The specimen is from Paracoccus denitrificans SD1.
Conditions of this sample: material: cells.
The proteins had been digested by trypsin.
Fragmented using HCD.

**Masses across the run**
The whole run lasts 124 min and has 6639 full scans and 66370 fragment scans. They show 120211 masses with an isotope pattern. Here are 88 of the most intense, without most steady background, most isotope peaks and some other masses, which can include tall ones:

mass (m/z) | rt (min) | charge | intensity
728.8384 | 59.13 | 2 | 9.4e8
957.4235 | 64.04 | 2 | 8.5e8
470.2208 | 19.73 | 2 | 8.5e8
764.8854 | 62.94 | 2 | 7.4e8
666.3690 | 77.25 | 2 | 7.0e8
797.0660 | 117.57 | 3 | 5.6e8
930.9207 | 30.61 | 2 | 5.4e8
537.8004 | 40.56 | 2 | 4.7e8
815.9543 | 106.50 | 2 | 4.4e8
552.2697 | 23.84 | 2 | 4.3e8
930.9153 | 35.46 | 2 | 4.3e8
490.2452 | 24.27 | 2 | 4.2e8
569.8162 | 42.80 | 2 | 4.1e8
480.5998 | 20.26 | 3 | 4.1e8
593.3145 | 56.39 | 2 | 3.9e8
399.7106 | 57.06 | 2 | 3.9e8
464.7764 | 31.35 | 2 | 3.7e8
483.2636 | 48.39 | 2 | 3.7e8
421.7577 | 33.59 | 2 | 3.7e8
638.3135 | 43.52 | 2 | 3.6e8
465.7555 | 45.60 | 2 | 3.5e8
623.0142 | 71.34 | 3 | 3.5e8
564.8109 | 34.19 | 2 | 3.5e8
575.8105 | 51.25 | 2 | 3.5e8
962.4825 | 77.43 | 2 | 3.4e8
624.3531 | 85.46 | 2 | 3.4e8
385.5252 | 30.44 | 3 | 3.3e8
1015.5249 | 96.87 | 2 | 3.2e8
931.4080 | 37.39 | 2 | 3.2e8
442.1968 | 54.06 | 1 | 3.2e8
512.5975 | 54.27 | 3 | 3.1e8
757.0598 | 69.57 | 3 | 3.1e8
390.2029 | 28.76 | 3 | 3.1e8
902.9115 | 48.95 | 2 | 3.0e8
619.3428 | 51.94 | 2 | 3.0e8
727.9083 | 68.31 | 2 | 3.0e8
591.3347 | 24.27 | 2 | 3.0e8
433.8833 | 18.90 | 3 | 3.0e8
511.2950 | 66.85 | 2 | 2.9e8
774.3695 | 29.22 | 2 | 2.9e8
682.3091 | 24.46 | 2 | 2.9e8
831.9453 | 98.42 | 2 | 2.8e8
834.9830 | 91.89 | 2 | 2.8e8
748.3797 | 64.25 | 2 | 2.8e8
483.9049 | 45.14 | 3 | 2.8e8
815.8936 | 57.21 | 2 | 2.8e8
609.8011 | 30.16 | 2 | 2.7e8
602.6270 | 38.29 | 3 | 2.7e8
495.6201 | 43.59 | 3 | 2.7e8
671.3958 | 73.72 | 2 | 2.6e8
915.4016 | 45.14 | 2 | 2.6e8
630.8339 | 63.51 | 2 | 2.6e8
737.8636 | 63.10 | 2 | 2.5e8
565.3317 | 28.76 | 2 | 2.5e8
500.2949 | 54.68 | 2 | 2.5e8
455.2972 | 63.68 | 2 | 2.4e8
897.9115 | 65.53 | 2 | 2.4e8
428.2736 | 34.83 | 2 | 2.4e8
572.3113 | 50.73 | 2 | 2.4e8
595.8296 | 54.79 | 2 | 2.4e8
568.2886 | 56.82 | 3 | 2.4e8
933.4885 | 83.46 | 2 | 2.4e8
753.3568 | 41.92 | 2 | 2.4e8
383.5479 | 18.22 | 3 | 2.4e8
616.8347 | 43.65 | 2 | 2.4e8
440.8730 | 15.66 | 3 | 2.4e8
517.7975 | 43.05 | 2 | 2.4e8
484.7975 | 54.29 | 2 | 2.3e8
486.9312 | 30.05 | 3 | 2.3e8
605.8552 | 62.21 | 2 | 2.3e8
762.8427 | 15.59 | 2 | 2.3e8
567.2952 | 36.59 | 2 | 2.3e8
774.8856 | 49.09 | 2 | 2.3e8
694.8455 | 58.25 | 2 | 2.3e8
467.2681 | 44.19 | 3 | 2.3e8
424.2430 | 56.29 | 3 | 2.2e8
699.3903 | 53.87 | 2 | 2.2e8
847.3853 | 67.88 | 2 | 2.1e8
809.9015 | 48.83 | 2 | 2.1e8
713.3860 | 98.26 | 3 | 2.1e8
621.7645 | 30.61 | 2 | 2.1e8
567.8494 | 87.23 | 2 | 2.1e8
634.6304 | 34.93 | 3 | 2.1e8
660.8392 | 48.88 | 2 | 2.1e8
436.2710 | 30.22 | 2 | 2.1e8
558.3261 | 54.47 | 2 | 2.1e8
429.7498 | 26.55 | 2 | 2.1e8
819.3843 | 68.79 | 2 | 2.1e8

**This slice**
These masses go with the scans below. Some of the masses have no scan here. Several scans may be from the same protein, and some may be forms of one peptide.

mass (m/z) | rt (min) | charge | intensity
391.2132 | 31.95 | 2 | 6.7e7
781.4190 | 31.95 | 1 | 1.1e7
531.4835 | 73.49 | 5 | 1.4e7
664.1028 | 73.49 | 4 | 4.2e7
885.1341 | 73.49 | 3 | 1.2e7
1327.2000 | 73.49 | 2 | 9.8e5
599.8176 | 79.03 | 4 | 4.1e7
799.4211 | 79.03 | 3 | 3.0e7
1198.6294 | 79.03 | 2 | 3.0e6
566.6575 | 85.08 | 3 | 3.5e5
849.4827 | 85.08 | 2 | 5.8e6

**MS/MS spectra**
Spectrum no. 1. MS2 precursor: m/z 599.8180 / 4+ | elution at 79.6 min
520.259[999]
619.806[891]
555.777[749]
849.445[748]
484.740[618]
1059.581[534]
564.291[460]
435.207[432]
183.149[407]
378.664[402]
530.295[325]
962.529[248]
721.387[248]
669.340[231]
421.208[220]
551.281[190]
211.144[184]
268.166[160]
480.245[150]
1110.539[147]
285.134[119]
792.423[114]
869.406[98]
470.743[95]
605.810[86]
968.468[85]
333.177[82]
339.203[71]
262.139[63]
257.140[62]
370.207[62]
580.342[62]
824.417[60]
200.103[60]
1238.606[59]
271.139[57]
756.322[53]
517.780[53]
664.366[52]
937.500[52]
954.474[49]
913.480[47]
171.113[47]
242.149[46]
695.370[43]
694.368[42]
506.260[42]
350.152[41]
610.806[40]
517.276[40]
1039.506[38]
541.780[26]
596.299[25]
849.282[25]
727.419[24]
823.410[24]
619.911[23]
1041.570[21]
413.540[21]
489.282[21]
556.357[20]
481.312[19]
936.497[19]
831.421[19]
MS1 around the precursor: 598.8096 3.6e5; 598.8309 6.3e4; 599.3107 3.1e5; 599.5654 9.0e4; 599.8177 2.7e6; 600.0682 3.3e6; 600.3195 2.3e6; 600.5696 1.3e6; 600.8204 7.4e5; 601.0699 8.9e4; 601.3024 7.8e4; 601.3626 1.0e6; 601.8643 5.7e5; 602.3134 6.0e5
Top hit: HFYGGHGIVAAQVPLGAGLAFADK
Estimated probability: 0.99
Labelled peaks:
520.259[999] = b10²⁺
619.806[891] = b12²⁺
555.777[749] = b11²⁺
849.445[748] = y9
484.740[618] = b9²⁺
1059.581[534] = y11
564.291[460] = unassigned
435.207[432] = b8²⁺
183.149[407] = internal PL-CO
378.664[402] = b7²⁺
530.295[325] = y11²⁺
962.529[248] = y10
721.387[248] = y7
669.340[231] = b13²⁺
421.208[220] = unassigned
551.281[190] = y5
211.144[184] = internal PL
268.166[160] = internal PLG
480.245[150] = y4
1110.539[147] = b11
285.134[119] = b2
792.423[114] = y8
869.406[98] = b8
470.743[95] = unassigned
605.810[86] = unassigned
968.468[85] = b9
333.177[82] = y3
339.203[71] = internal PLGA
262.139[63] = y2
257.140[62] = a2
370.207[62] = internal VAAQ
580.342[62] = unassigned
824.417[60] = unassigned
200.103[60] = internal AQ
1238.606[59] = b12
271.139[57] = internal AAQ
756.322[53] = b7
517.780[53] = unassigned
664.366[52] = y6
937.500[52] = unassigned
954.474[49] = unassigned
913.480[47] = unassigned
171.113[47] = internal GI
242.149[46] = internal VAA
695.370[43] = unassigned
694.368[42] = unassigned
506.260[42] = unassigned
350.152[41] = b6²⁺
610.806[40] = b12-H2O²⁺
517.276[40] = unassigned
1039.506[38] = b10
541.780[26] = unassigned
596.299[25] = unassigned
849.282[25] = unassigned
727.419[24] = unassigned
823.410[24] = unassigned
619.911[23] = unassigned
1041.570[21] = y11-H2O
413.540[21] = b12³⁺
489.282[21] = unassigned
556.357[20] = unassigned
481.312[19] = unassigned
936.497[19] = unassigned
831.421[19] = unassigned

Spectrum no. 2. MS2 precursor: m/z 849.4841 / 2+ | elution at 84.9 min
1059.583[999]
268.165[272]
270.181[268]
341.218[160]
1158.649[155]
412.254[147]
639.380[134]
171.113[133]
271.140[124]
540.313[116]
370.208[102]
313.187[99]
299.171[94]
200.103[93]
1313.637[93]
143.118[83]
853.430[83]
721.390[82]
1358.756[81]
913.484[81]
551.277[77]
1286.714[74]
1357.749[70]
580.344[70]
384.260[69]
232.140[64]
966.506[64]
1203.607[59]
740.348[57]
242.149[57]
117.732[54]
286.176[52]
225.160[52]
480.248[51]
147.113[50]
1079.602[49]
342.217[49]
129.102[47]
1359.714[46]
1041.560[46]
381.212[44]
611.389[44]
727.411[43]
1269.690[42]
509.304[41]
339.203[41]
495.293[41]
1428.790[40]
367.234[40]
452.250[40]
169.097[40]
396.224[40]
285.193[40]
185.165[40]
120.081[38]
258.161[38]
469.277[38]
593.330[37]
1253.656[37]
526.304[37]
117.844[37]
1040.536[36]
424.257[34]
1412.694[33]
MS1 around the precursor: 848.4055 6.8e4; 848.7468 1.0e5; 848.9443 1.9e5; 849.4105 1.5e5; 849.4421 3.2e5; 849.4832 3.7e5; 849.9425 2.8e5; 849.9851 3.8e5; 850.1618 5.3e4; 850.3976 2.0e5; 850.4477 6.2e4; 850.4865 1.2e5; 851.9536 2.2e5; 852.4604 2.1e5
Relative to scan 1, the neutral mass is about 698.29 Da lighter. Recurring here: scan 1's y4, y5, y7 and y11. Moved by the same mass: scan 1's b8 to 171.113 (b2 here), b9 to 270.181 (b3 here), b10 to 341.218 (b4 here), b11 to 412.254 (b5 here), b12 to 540.313 (b6 here).
Top hit: GIVAAQVPLGAGLAFADK
Estimated probability: 0.99
Labelled peaks:
1059.583[999] = y11
268.165[272] = internal PLG
270.181[268] = b3
341.218[160] = b4
1158.649[155] = y12
412.254[147] = b5
639.380[134] = b7
171.113[133] = b2
271.140[124] = internal AAQ
540.313[116] = b6
370.208[102] = internal VAAQ
313.187[99] = internal AGLA
299.171[94] = internal AQV
200.103[93] = internal AQ
1313.637[93] = unassigned
143.118[83] = a2
853.430[83] = unassigned
721.390[82] = y7
1358.756[81] = y14+i
913.484[81] = unassigned
551.277[77] = y5
1286.714[74] = y13
1357.749[70] = y14
580.344[70] = unassigned
384.260[69] = a5
232.140[64] = unassigned
966.506[64] = unassigned
1203.607[59] = unassigned
740.348[57] = unassigned
242.149[57] = internal VAA
117.732[54] = unassigned
286.176[52] = unassigned
225.160[52] = unassigned
480.248[51] = y4
147.113[50] = y1
1079.602[49] = unassigned
342.217[49] = unassigned
129.102[47] = y1-H2O
1359.714[46] = unassigned
1041.560[46] = unassigned
381.212[44] = unassigned
611.389[44] = a7
727.411[43] = unassigned
1269.690[42] = y13-NH3
509.304[41] = internal PLGAGL
339.203[41] = internal PLGA
495.293[41] = unassigned
1428.790[40] = y15
367.234[40] = internal VPLG
452.250[40] = unassigned
169.097[40] = unassigned
396.224[40] = internal AQVP
285.193[40] = unassigned
185.165[40] = unassigned
120.081[38] = imm(F)
258.161[38] = unassigned
469.277[38] = unassigned
593.330[37] = unassigned
1253.656[37] = unassigned
526.304[37] = unassigned
117.844[37] = unassigned
1040.536[36] = unassigned
424.257[34] = unassigned
1412.694[33] = unassigned

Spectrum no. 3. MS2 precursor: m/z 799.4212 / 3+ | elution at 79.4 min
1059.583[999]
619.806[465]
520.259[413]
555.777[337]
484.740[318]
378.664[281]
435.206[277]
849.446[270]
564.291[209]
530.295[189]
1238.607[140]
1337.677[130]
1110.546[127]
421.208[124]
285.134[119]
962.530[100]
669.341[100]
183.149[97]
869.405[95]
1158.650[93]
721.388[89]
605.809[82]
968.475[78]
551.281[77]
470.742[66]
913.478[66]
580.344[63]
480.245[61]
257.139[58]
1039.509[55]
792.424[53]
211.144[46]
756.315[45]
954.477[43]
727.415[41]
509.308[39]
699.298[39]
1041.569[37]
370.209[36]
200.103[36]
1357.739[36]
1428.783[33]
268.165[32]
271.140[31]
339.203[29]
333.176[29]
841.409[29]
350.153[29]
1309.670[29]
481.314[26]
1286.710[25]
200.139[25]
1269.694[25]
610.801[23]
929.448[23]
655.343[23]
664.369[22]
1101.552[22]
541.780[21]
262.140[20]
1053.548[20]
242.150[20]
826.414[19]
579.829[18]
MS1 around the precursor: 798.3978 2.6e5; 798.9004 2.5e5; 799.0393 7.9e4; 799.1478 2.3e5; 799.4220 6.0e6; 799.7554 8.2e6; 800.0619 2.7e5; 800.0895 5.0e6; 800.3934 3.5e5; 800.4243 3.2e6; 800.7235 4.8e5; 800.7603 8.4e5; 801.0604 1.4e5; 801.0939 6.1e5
The same neutral mass as scan 1, at another charge and at about the same time. Shared peaks include that scan's y5, y6, y7, y8, y9, y10, y11 and y11²⁺.
Top hit: HFYGGHGIVAAQVPLGAGLAFADK
Estimated probability: 0.99
Labelled peaks:
1059.583[999] = y11
619.806[465] = b12²⁺
520.259[413] = b10²⁺
555.777[337] = b11²⁺
484.740[318] = b9²⁺
378.664[281] = b7²⁺
435.206[277] = b8²⁺
849.446[270] = y9
564.291[209] = unassigned
530.295[189] = y11²⁺
1238.607[140] = b12
1337.677[130] = b13
1110.546[127] = b11
421.208[124] = unassigned
285.134[119] = b2
962.530[100] = y10
669.341[100] = b13²⁺
183.149[97] = internal PL-CO
869.405[95] = b8
1158.650[93] = y12
721.388[89] = y7
605.809[82] = unassigned
968.475[78] = b9
551.281[77] = y5
470.742[66] = unassigned
913.478[66] = unassigned
580.344[63] = unassigned
480.245[61] = y4
257.139[58] = a2
1039.509[55] = b10
792.424[53] = y8
211.144[46] = internal PL
756.315[45] = b7
954.477[43] = unassigned
727.415[41] = unassigned
509.308[39] = internal PLGAGL
699.298[39] = b6
1041.569[37] = y11-H2O
370.209[36] = internal VAAQ
200.103[36] = internal AQ
1357.739[36] = y14
1428.783[33] = y15
268.165[32] = internal PLG
271.140[31] = internal AAQ
339.203[29] = internal PLGA
333.176[29] = y3
841.409[29] = a8
350.153[29] = b6²⁺
1309.670[29] = a13
481.314[26] = unassigned
1286.710[25] = y13
200.139[25] = unassigned
1269.694[25] = y13-NH3
610.801[23] = b12-H2O²⁺
929.448[23] = unassigned
655.343[23] = unassigned
664.369[22] = y6
1101.552[22] = unassigned
541.780[21] = unassigned
262.140[20] = y2
1053.548[20] = unassigned
242.150[20] = internal VAA
826.414[19] = unassigned
579.829[18] = y12²⁺

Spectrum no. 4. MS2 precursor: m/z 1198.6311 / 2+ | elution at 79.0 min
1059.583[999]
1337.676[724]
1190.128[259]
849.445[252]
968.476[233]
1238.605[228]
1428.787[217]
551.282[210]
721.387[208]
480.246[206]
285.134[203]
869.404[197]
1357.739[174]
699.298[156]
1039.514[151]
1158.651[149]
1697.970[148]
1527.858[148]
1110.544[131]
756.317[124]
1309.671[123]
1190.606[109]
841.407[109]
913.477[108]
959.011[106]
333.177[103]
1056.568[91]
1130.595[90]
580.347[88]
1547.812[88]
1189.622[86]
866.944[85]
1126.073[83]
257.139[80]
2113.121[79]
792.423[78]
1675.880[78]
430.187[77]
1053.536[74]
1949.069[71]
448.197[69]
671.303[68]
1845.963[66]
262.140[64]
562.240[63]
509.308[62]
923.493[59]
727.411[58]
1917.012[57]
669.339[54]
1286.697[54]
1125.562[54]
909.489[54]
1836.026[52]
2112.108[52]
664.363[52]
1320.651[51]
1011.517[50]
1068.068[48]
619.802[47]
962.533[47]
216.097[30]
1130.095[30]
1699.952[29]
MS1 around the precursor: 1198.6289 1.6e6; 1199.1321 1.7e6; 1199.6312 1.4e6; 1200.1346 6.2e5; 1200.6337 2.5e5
The same neutral mass as scan 1, in a different charge state. Shared peaks include that scan's y4, y5, y6, y7, y8, y9, y10 and y11.
Top hit: HFYGGHGIVAAQVPLGAGLAFADK
Estimated probability: 0.99
Labelled peaks:
1059.583[999] = y11
1337.676[724] = b13
1190.128[259] = precursor-NH3²⁺
849.445[252] = y9
968.476[233] = b9
1238.605[228] = b12
1428.787[217] = y15
551.282[210] = y5
721.387[208] = y7
480.246[206] = y4
285.134[203] = b2
869.404[197] = b8
1357.739[174] = y14
699.298[156] = b6
1039.514[151] = b10
1158.651[149] = y12
1697.970[148] = y18
1527.858[148] = y16
1110.544[131] = b11
756.317[124] = b7
1309.671[123] = a13
1190.606[109] = unassigned
841.407[109] = a8
913.477[108] = unassigned
959.011[106] = b20²⁺
333.177[103] = y3
1056.568[91] = y22²⁺
1130.595[90] = unassigned
580.347[88] = unassigned
1547.812[88] = b15
1189.622[86] = precursor-H2O²⁺
866.944[85] = b18²⁺
1126.073[83] = b23²⁺+i
257.139[80] = a2
2113.121[79] = y22+i
792.423[78] = y8
1675.880[78] = b17
430.187[77] = b3-H2O
1053.536[74] = unassigned
1949.069[71] = y21
448.197[69] = b3
671.303[68] = a6
1845.963[66] = b19
262.140[64] = y2
562.240[63] = b5
509.308[62] = internal PLGAGL
923.493[59] = b19²⁺
727.411[58] = unassigned
1917.012[57] = b20
669.339[54] = b13²⁺
1286.697[54] = y13
1125.562[54] = b23²⁺
909.489[54] = y19-NH3²⁺
1836.026[52] = unassigned
2112.108[52] = y22
664.363[52] = y6
1320.651[51] = b13-NH3
1011.517[50] = a10
1068.068[48] = b22²⁺
619.802[47] = b12²⁺
962.533[47] = y10
216.097[30] = unassigned
1130.095[30] = y23²⁺
1699.952[29] = unassigned

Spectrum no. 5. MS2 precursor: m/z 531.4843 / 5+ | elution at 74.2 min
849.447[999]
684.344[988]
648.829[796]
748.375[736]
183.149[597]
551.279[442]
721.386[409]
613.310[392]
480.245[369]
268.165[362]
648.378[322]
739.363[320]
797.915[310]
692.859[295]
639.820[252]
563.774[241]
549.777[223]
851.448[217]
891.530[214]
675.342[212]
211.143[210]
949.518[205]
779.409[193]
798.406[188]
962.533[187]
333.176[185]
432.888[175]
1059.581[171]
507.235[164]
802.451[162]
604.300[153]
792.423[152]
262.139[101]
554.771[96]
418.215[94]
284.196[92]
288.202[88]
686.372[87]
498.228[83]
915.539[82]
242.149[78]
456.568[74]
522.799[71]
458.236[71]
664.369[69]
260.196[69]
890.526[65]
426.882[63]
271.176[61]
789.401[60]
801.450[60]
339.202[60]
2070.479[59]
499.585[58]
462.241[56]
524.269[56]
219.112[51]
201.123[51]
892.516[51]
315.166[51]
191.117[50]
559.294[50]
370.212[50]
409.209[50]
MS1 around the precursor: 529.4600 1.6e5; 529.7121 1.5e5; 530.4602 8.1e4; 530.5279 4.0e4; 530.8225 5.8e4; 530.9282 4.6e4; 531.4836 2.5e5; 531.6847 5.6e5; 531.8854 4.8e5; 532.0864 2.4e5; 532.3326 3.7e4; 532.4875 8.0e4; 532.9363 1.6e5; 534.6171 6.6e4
Against scan 4, this peptide measures about 257.14 Da heavier. Recurring here: that scan's y4, y5, y6, y7, y8, y9, y10 and y11. Moved by the same mass, divided by the ion's charge: that scan's b12²⁺ to 748.375 (b14²⁺ here), b13²⁺ to 797.915 (b15²⁺ here).
Top hit: EKHFYGGHGIVAAQVPLGAGLAFADK
Estimated probability: 0.99
Labelled peaks:
849.447[999] = y9
684.344[988] = b13²⁺
648.829[796] = b12²⁺
748.375[736] = b14²⁺
183.149[597] = internal PL-CO
551.279[442] = y5
721.386[409] = y7
613.310[392] = b11²⁺
480.245[369] = y4
268.165[362] = internal PLG
648.378[322] = unassigned
739.363[320] = b14-H2O²⁺
797.915[310] = b15²⁺
692.859[295] = unassigned
639.820[252] = b12-H2O²⁺
563.774[241] = b10²⁺
549.777[223] = unassigned
851.448[217] = unassigned
891.530[214] = unassigned
675.342[212] = b13-H2O²⁺
211.143[210] = internal PL
949.518[205] = unassigned
779.409[193] = unassigned
798.406[188] = unassigned
962.533[187] = y10
333.176[185] = y3
432.888[175] = b12³⁺
1059.581[171] = y11
507.235[164] = b9²⁺
802.451[162] = unassigned
604.300[153] = b11-H2O²⁺
792.423[152] = y8
262.139[101] = y2
554.771[96] = b10-H2O²⁺
418.215[94] = unassigned
284.196[92] = internal IVA
288.202[88] = unassigned
686.372[87] = unassigned
498.228[83] = b9-H2O²⁺
915.539[82] = unassigned
242.149[78] = internal VAA
456.568[74] = b13³⁺
522.799[71] = unassigned
458.236[71] = unassigned
664.369[69] = y6
260.196[69] = unassigned
890.526[65] = unassigned
426.882[63] = unassigned
271.176[61] = unassigned
789.401[60] = b15-NH3²⁺
801.450[60] = unassigned
339.202[60] = internal PLGA
2070.479[59] = unassigned
499.585[58] = unassigned
462.241[56] = y4-H2O
524.269[56] = b4-H2O
219.112[51] = internal AF
201.123[51] = unassigned
892.516[51] = unassigned
315.166[51] = y3-H2O
191.117[50] = internal AF-CO
559.294[50] = unassigned
370.212[50] = internal VAAQ
409.209[50] = b11³⁺

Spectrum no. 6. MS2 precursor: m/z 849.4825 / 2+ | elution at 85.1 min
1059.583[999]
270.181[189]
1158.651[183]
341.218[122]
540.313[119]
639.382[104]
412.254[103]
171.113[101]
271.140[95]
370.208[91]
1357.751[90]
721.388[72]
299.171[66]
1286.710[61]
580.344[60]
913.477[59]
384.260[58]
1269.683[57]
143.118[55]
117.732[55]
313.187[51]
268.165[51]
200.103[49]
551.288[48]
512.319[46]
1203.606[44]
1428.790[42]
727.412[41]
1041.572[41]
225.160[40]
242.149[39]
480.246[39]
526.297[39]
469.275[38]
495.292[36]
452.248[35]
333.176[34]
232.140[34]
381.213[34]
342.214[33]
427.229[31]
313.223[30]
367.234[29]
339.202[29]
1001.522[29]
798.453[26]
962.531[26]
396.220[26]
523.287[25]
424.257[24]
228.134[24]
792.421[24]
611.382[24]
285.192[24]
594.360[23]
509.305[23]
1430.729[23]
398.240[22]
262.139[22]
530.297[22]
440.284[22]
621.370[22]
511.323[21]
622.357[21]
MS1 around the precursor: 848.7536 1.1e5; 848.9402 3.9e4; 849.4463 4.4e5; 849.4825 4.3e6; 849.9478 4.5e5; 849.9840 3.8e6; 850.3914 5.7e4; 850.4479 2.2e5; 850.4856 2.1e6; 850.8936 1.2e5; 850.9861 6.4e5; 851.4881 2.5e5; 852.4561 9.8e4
The same precursor as scan 2 and at about the same time. Recurring here: that scan's y4, y5, y7, y11, y12, y13, y14 and y15.
Top hit: GIVAAQVPLGAGLAFADK
Estimated probability: 0.99
Labelled peaks:
1059.583[999] = y11
270.181[189] = b3
1158.651[183] = y12
341.218[122] = b4
540.313[119] = b6
639.382[104] = b7
412.254[103] = b5
171.113[101] = b2
271.140[95] = internal AAQ
370.208[91] = internal VAAQ
1357.751[90] = y14
721.388[72] = y7
299.171[66] = internal AQV
1286.710[61] = y13
580.344[60] = unassigned
913.477[59] = unassigned
384.260[58] = a5
1269.683[57] = y13-NH3
143.118[55] = a2
117.732[55] = unassigned
313.187[51] = internal AGLA
268.165[51] = internal PLG
200.103[49] = internal AQ
551.288[48] = y5
512.319[46] = a6
1203.606[44] = unassigned
1428.790[42] = y15
727.412[41] = unassigned
1041.572[41] = y11-H2O
225.160[40] = unassigned
242.149[39] = internal VAA
480.246[39] = y4
526.297[39] = unassigned
469.275[38] = unassigned
495.292[36] = unassigned
452.248[35] = unassigned
333.176[34] = y3
232.140[34] = unassigned
381.213[34] = unassigned
342.214[33] = unassigned
427.229[31] = unassigned
313.223[30] = a4
367.234[29] = internal VPLG
339.202[29] = internal PLGA
1001.522[29] = unassigned
798.453[26] = unassigned
962.531[26] = y10
396.220[26] = unassigned
523.287[25] = b6-NH3
424.257[24] = unassigned
228.134[24] = internal QV
792.421[24] = y8
611.382[24] = unassigned
285.192[24] = unassigned
594.360[23] = unassigned
509.305[23] = internal PLGAGL
1430.729[23] = unassigned
398.240[22] = unassigned
262.139[22] = y2
530.297[22] = y11²⁺
440.284[22] = unassigned
621.370[22] = b7-H2O
511.323[21] = unassigned
622.357[21] = b7-NH3

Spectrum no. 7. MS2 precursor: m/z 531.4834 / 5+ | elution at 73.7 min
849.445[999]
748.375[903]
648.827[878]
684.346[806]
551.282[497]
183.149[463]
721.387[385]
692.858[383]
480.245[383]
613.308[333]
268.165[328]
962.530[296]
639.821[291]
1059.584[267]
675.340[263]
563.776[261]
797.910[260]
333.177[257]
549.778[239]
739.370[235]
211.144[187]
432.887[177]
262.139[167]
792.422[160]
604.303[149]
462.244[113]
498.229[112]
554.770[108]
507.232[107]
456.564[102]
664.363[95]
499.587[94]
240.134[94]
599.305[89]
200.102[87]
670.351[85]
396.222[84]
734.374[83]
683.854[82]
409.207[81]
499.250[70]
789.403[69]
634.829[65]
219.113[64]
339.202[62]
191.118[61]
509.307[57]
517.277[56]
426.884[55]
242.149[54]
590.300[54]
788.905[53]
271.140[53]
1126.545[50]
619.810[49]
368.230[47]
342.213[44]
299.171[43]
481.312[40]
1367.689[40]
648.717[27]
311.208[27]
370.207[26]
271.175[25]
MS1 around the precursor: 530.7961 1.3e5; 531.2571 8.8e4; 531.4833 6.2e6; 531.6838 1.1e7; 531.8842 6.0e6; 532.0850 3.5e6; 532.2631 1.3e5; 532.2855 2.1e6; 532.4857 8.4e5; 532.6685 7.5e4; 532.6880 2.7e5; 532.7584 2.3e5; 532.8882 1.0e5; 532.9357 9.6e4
The same precursor as scan 5 and at about the same time. The peaks in common include scan 5's y4, y5, y6, y7, y8, y9, y10 and y11.
Top hit: EKHFYGGHGIVAAQVPLGAGLAFADK
Estimated probability: 0.99
Labelled peaks:
849.445[999] = y9
748.375[903] = b14²⁺
648.827[878] = b12²⁺
684.346[806] = b13²⁺
551.282[497] = y5
183.149[463] = internal PL-CO
721.387[385] = y7
692.858[383] = unassigned
480.245[383] = y4
613.308[333] = b11²⁺
268.165[328] = internal PLG
962.530[296] = y10
639.821[291] = b12-H2O²⁺
1059.584[267] = y11
675.340[263] = b13-H2O²⁺
563.776[261] = b10²⁺
797.910[260] = b15²⁺
333.177[257] = y3
549.778[239] = unassigned
739.370[235] = b14-H2O²⁺
211.144[187] = internal PL
432.887[177] = b12³⁺
262.139[167] = y2
792.422[160] = y8
604.303[149] = b11-H2O²⁺
462.244[113] = unassigned
498.229[112] = b9-H2O²⁺
554.770[108] = b10-H2O²⁺
507.232[107] = b9²⁺
456.564[102] = b13³⁺
664.363[95] = y6
499.587[94] = b14³⁺+i
240.134[94] = b2-H2O
599.305[89] = unassigned
200.102[87] = internal AQ
670.351[85] = unassigned
396.222[84] = internal AQVP
734.374[83] = unassigned
683.854[82] = unassigned
409.207[81] = b11³⁺
499.250[70] = b14³⁺
789.403[69] = b15-NH3²⁺
634.829[65] = unassigned
219.113[64] = internal AF
339.202[62] = internal PLGA
191.118[61] = internal AF-CO
509.307[57] = internal PLGAGL
517.277[56] = unassigned
426.884[55] = unassigned
242.149[54] = internal VAA
590.300[54] = unassigned
788.905[53] = b15-H2O²⁺
271.140[53] = internal AAQ
1126.545[50] = b10
619.810[49] = unassigned
368.230[47] = unassigned
342.213[44] = unassigned
299.171[43] = internal AQV
481.312[40] = unassigned
1367.689[40] = b13
648.717[27] = unassigned
311.208[27] = unassigned
370.207[26] = internal VAAQ
271.175[25] = unassigned

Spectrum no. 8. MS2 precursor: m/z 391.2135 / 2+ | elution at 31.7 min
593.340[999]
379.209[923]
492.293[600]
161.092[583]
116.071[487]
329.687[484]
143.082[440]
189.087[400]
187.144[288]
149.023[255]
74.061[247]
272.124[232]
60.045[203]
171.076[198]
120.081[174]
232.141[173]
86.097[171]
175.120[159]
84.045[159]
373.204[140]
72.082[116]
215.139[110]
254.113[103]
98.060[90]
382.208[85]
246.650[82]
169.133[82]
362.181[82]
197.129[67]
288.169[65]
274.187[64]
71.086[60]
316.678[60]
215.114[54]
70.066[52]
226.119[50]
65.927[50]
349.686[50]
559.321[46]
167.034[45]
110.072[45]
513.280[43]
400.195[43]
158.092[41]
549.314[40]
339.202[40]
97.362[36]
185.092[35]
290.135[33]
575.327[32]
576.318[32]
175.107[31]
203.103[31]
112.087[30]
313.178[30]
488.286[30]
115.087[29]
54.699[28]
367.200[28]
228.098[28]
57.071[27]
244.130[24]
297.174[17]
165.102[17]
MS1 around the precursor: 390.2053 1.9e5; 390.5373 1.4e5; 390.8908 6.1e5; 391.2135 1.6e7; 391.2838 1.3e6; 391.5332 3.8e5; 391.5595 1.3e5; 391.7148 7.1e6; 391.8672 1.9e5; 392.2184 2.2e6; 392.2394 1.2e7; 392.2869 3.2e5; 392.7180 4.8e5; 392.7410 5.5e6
Top hit: STTLFGR
Estimated probability: 0.99
Labelled peaks:
593.340[999] = y5
379.209[923] = y3
492.293[600] = y4
161.092[583] = a2
116.071[487] = unassigned
329.687[484] = unassigned
143.082[440] = unassigned
189.087[400] = b2
187.144[288] = internal TL-CO
149.023[255] = unassigned
74.061[247] = imm(T)
272.124[232] = b3-H2O
60.045[203] = a1
171.076[198] = b2-H2O
120.081[174] = imm(F)
232.141[173] = y2
86.097[171] = imm(L/I)
175.120[159] = y1
84.045[159] = unassigned
373.204[140] = unassigned
72.082[116] = unassigned
215.139[110] = internal TL
254.113[103] = unassigned
98.060[90] = unassigned
382.208[85] = precursor-H2O²⁺
246.650[82] = y4²⁺
169.133[82] = unassigned
362.181[82] = y3-NH3
197.129[67] = internal TL-H2O
288.169[65] = y5-H2O²⁺
274.187[64] = unassigned
71.086[60] = unassigned
316.678[60] = unassigned
215.114[54] = y2-NH3
70.066[52] = unassigned
226.119[50] = unassigned
65.927[50] = unassigned
349.686[50] = unassigned
559.321[46] = unassigned
167.034[45] = unassigned
110.072[45] = unassigned
513.280[43] = unassigned
400.195[43] = unassigned
158.092[41] = y1-NH3
549.314[40] = unassigned
339.202[40] = unassigned
97.362[36] = unassigned
185.092[35] = internal TT-H2O
290.135[33] = b3
575.327[32] = y5-H2O
576.318[32] = y5-NH3
175.107[31] = internal TT-CO
203.103[31] = internal TT
112.087[30] = imm(R-NH3)
313.178[30] = unassigned
488.286[30] = unassigned
115.087[29] = unassigned
54.699[28] = unassigned
367.200[28] = unassigned
228.098[28] = unassigned
57.071[27] = unassigned
244.130[24] = unassigned
297.174[17] = y5²⁺
165.102[17] = unassigned

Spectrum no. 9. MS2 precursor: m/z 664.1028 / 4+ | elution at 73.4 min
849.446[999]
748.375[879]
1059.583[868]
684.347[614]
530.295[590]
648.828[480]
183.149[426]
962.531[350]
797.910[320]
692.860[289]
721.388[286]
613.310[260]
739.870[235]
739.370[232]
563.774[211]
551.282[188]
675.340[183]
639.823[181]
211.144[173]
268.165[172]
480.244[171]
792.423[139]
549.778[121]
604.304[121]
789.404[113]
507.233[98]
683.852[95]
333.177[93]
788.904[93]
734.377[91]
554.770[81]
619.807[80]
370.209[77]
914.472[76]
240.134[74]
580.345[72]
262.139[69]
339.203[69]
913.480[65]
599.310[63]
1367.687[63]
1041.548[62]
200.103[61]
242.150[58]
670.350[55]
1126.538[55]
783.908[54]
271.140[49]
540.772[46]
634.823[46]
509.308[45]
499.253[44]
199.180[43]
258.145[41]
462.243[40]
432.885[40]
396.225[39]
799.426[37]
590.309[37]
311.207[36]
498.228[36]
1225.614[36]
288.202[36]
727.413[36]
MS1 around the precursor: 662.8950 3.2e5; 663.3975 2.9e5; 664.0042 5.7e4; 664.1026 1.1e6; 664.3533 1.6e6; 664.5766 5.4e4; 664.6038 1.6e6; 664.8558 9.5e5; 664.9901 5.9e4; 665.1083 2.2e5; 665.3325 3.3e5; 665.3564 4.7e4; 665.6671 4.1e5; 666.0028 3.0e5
Same neutral mass as scan 7, at another charge and at about the same time. Shared peaks include scan 7's y3, y4, y5, y7, y8, y9, y10 and y11.
Top hit: EKHFYGGHGIVAAQVPLGAGLAFADK
Estimated probability: 0.99
Labelled peaks:
849.446[999] = y9
748.375[879] = b14²⁺
1059.583[868] = y11
684.347[614] = b13²⁺
530.295[590] = y11²⁺
648.828[480] = b12²⁺
183.149[426] = internal PL-CO
962.531[350] = y10
797.910[320] = b15²⁺
692.860[289] = unassigned
721.388[286] = y7
613.310[260] = b11²⁺
739.870[235] = b14-H2O²⁺+i
739.370[232] = b14-H2O²⁺
563.774[211] = b10²⁺
551.282[188] = y5
675.340[183] = b13-H2O²⁺
639.823[181] = b12-H2O²⁺
211.144[173] = internal PL
268.165[172] = internal PLG
480.244[171] = y4
792.423[139] = y8
549.778[121] = unassigned
604.304[121] = b11-H2O²⁺
789.404[113] = b15-NH3²⁺
507.233[98] = b9²⁺
683.852[95] = unassigned
333.177[93] = y3
788.904[93] = b15-H2O²⁺
734.377[91] = unassigned
554.770[81] = b10-H2O²⁺
619.807[80] = unassigned
370.209[77] = internal VAAQ
914.472[76] = unassigned
240.134[74] = b2-H2O
580.345[72] = unassigned
262.139[69] = y2
339.203[69] = internal PLGA
913.480[65] = unassigned
599.310[63] = unassigned
1367.687[63] = b13
1041.548[62] = unassigned
200.103[61] = internal AQ
242.150[58] = internal VAA
670.350[55] = unassigned
1126.538[55] = b10
783.908[54] = unassigned
271.140[49] = internal AAQ
540.772[46] = unassigned
634.823[46] = unassigned
509.308[45] = internal PLGAGL
499.253[44] = b14³⁺
199.180[43] = unassigned
258.145[41] = b2
462.243[40] = unassigned
432.885[40] = b12³⁺
396.225[39] = internal AQVP
799.426[37] = y24³⁺
590.309[37] = unassigned
311.207[36] = unassigned
498.228[36] = b9-H2O²⁺
1225.614[36] = b11
288.202[36] = unassigned
727.413[36] = unassigned

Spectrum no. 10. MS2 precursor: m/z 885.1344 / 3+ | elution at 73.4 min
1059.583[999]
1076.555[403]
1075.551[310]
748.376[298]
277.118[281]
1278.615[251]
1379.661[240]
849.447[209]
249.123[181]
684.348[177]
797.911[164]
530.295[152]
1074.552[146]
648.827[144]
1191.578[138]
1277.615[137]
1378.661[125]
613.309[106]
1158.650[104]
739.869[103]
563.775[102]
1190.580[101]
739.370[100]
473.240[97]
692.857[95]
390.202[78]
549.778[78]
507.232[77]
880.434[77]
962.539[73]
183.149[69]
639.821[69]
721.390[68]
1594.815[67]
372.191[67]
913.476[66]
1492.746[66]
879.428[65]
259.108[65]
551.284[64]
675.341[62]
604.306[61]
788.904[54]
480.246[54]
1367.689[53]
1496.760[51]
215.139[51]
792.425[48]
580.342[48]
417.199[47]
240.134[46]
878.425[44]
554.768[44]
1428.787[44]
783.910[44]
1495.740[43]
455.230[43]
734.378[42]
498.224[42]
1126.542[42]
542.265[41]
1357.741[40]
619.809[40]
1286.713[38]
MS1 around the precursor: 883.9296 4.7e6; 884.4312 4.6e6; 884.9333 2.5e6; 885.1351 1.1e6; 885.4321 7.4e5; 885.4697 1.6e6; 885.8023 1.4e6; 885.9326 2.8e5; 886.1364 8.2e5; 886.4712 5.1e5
Same neutral mass as scan 9, in a different charge state and at about the same time. Recurring here: that scan's y4, y5, y7, y8, y9, y10, y11 and y11²⁺.
Top hit: EKHFYGGHGIVAAQVPLGAGLAFADK
Estimated probability: 0.99
Labelled peaks:
1059.583[999] = y11
1076.555[403] = unassigned
1075.551[310] = unassigned
748.376[298] = b14²⁺
277.118[281] = unassigned
1278.615[251] = unassigned
1379.661[240] = unassigned
849.447[209] = y9
249.123[181] = unassigned
684.348[177] = b13²⁺
797.911[164] = b15²⁺
530.295[152] = y11²⁺
1074.552[146] = unassigned
648.827[144] = b12²⁺
1191.578[138] = unassigned
1277.615[137] = unassigned
1378.661[125] = unassigned
613.309[106] = b11²⁺
1158.650[104] = y12
739.869[103] = b14-NH3²⁺
563.775[102] = b10²⁺
1190.580[101] = unassigned
739.370[100] = b14-H2O²⁺
473.240[97] = unassigned
692.857[95] = unassigned
390.202[78] = unassigned
549.778[78] = unassigned
507.232[77] = b9²⁺
880.434[77] = unassigned
962.539[73] = y10
183.149[69] = unassigned
639.821[69] = b12-H2O²⁺
721.390[68] = y7
1594.815[67] = b15
372.191[67] = unassigned
913.476[66] = unassigned
1492.746[66] = unassigned
879.428[65] = unassigned
259.108[65] = unassigned
551.284[64] = y5
675.341[62] = b13-H2O²⁺
604.306[61] = b11-H2O²⁺
788.904[54] = b15-H2O²⁺
480.246[54] = y4
1367.689[53] = b13
1496.760[51] = unassigned
215.139[51] = unassigned
792.425[48] = y8
580.342[48] = unassigned
417.199[47] = unassigned
240.134[46] = b2-H2O
878.425[44] = unassigned
554.768[44] = b10-H2O²⁺
1428.787[44] = y15
783.910[44] = unassigned
1495.740[43] = b14
455.230[43] = unassigned
734.378[42] = unassigned
498.224[42] = b9-H2O²⁺
1126.542[42] = b10
542.265[41] = unassigned
1357.741[40] = y14
619.809[40] = unassigned
1286.713[38] = y13

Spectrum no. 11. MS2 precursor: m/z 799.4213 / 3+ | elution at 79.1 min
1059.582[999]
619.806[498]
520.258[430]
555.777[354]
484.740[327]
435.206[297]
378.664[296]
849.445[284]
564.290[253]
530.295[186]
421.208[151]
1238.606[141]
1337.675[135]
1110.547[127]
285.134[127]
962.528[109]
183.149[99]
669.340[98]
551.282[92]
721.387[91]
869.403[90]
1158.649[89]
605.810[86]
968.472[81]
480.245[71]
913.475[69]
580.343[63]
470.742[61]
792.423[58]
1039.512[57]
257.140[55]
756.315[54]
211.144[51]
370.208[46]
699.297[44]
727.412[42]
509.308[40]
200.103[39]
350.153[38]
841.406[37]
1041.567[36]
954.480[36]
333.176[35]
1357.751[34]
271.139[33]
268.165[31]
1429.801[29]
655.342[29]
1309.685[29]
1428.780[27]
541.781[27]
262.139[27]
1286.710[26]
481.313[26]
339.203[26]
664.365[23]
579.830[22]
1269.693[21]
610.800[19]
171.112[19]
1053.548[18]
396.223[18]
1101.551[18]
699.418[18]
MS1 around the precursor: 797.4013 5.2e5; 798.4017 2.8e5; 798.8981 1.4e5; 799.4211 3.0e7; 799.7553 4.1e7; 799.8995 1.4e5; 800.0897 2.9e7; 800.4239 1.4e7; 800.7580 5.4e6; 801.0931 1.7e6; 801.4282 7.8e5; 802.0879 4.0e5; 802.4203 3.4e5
Same precursor as scan 3 and at about the same time. The peaks in common include that scan's y10, y11, y11²⁺, y12, y12²⁺, y13, y14 and y15.
Top hit: HFYGGHGIVAAQVPLGAGLAFADK
Estimated probability: 0.99
Labelled peaks:
1059.582[999] = y11
619.806[498] = b12²⁺
520.258[430] = b10²⁺
555.777[354] = b11²⁺
484.740[327] = b9²⁺
435.206[297] = b8²⁺
378.664[296] = b7²⁺
849.445[284] = y9
564.290[253] = unassigned
530.295[186] = y11²⁺
421.208[151] = unassigned
1238.606[141] = b12
1337.675[135] = b13
1110.547[127] = b11
285.134[127] = b2
962.528[109] = y10
183.149[99] = internal PL-CO
669.340[98] = b13²⁺
551.282[92] = y5
721.387[91] = y7
869.403[90] = b8
1158.649[89] = y12
605.810[86] = unassigned
968.472[81] = b9
480.245[71] = y4
913.475[69] = unassigned
580.343[63] = unassigned
470.742[61] = unassigned
792.423[58] = y8
1039.512[57] = b10
257.140[55] = a2
756.315[54] = b7
211.144[51] = internal PL
370.208[46] = internal VAAQ
699.297[44] = b6
727.412[42] = unassigned
509.308[40] = internal PLGAGL
200.103[39] = internal AQ
350.153[38] = b6²⁺
841.406[37] = a8
1041.567[36] = y11-H2O
954.480[36] = unassigned
333.176[35] = y3
1357.751[34] = y14
271.139[33] = internal AAQ
268.165[31] = internal PLG
1429.801[29] = unassigned
655.342[29] = unassigned
1309.685[29] = a13
1428.780[27] = y15
541.781[27] = unassigned
262.139[27] = y2
1286.710[26] = y13
481.313[26] = unassigned
339.203[26] = internal PLGA
664.365[23] = y6
579.830[22] = y12²⁺
1269.693[21] = y13-NH3
610.800[19] = b12-H2O²⁺
171.112[19] = internal GI
1053.548[18] = unassigned
396.223[18] = internal AQVP
1101.551[18] = unassigned
699.418[18] = unassigned

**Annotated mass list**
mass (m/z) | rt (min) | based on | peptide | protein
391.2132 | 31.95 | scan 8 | STTLFGR | pdhA
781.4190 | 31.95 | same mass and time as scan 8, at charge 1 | STTLFGR | pdhA
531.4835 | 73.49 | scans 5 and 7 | EKHFYGGHGIVAAQVPLGAGLAFADK | pdhA
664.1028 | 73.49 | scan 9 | EKHFYGGHGIVAAQVPLGAGLAFADK | pdhA
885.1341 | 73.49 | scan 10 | EKHFYGGHGIVAAQVPLGAGLAFADK | pdhA
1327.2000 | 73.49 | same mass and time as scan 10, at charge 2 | EKHFYGGHGIVAAQVPLGAGLAFADK | pdhA
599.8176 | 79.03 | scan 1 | HFYGGHGIVAAQVPLGAGLAFADK | pdhA
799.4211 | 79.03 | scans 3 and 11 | HFYGGHGIVAAQVPLGAGLAFADK | pdhA
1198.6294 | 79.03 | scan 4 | HFYGGHGIVAAQVPLGAGLAFADK | pdhA
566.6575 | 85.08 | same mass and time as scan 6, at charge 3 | GIVAAQVPLGAGLAFADK | pdhA
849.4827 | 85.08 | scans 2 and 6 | GIVAAQVPLGAGLAFADK | pdhA

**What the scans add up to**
- Scans 1, 2, 3, 4, 5, 6, 7, 8, 9, 10 and 11: 4 peptides of Pyruvate dehydrogenase E1 component subunit alpha (pdhA, A1B8W4). These scans cover residues 117-142 and 199-205 of its 343 residues.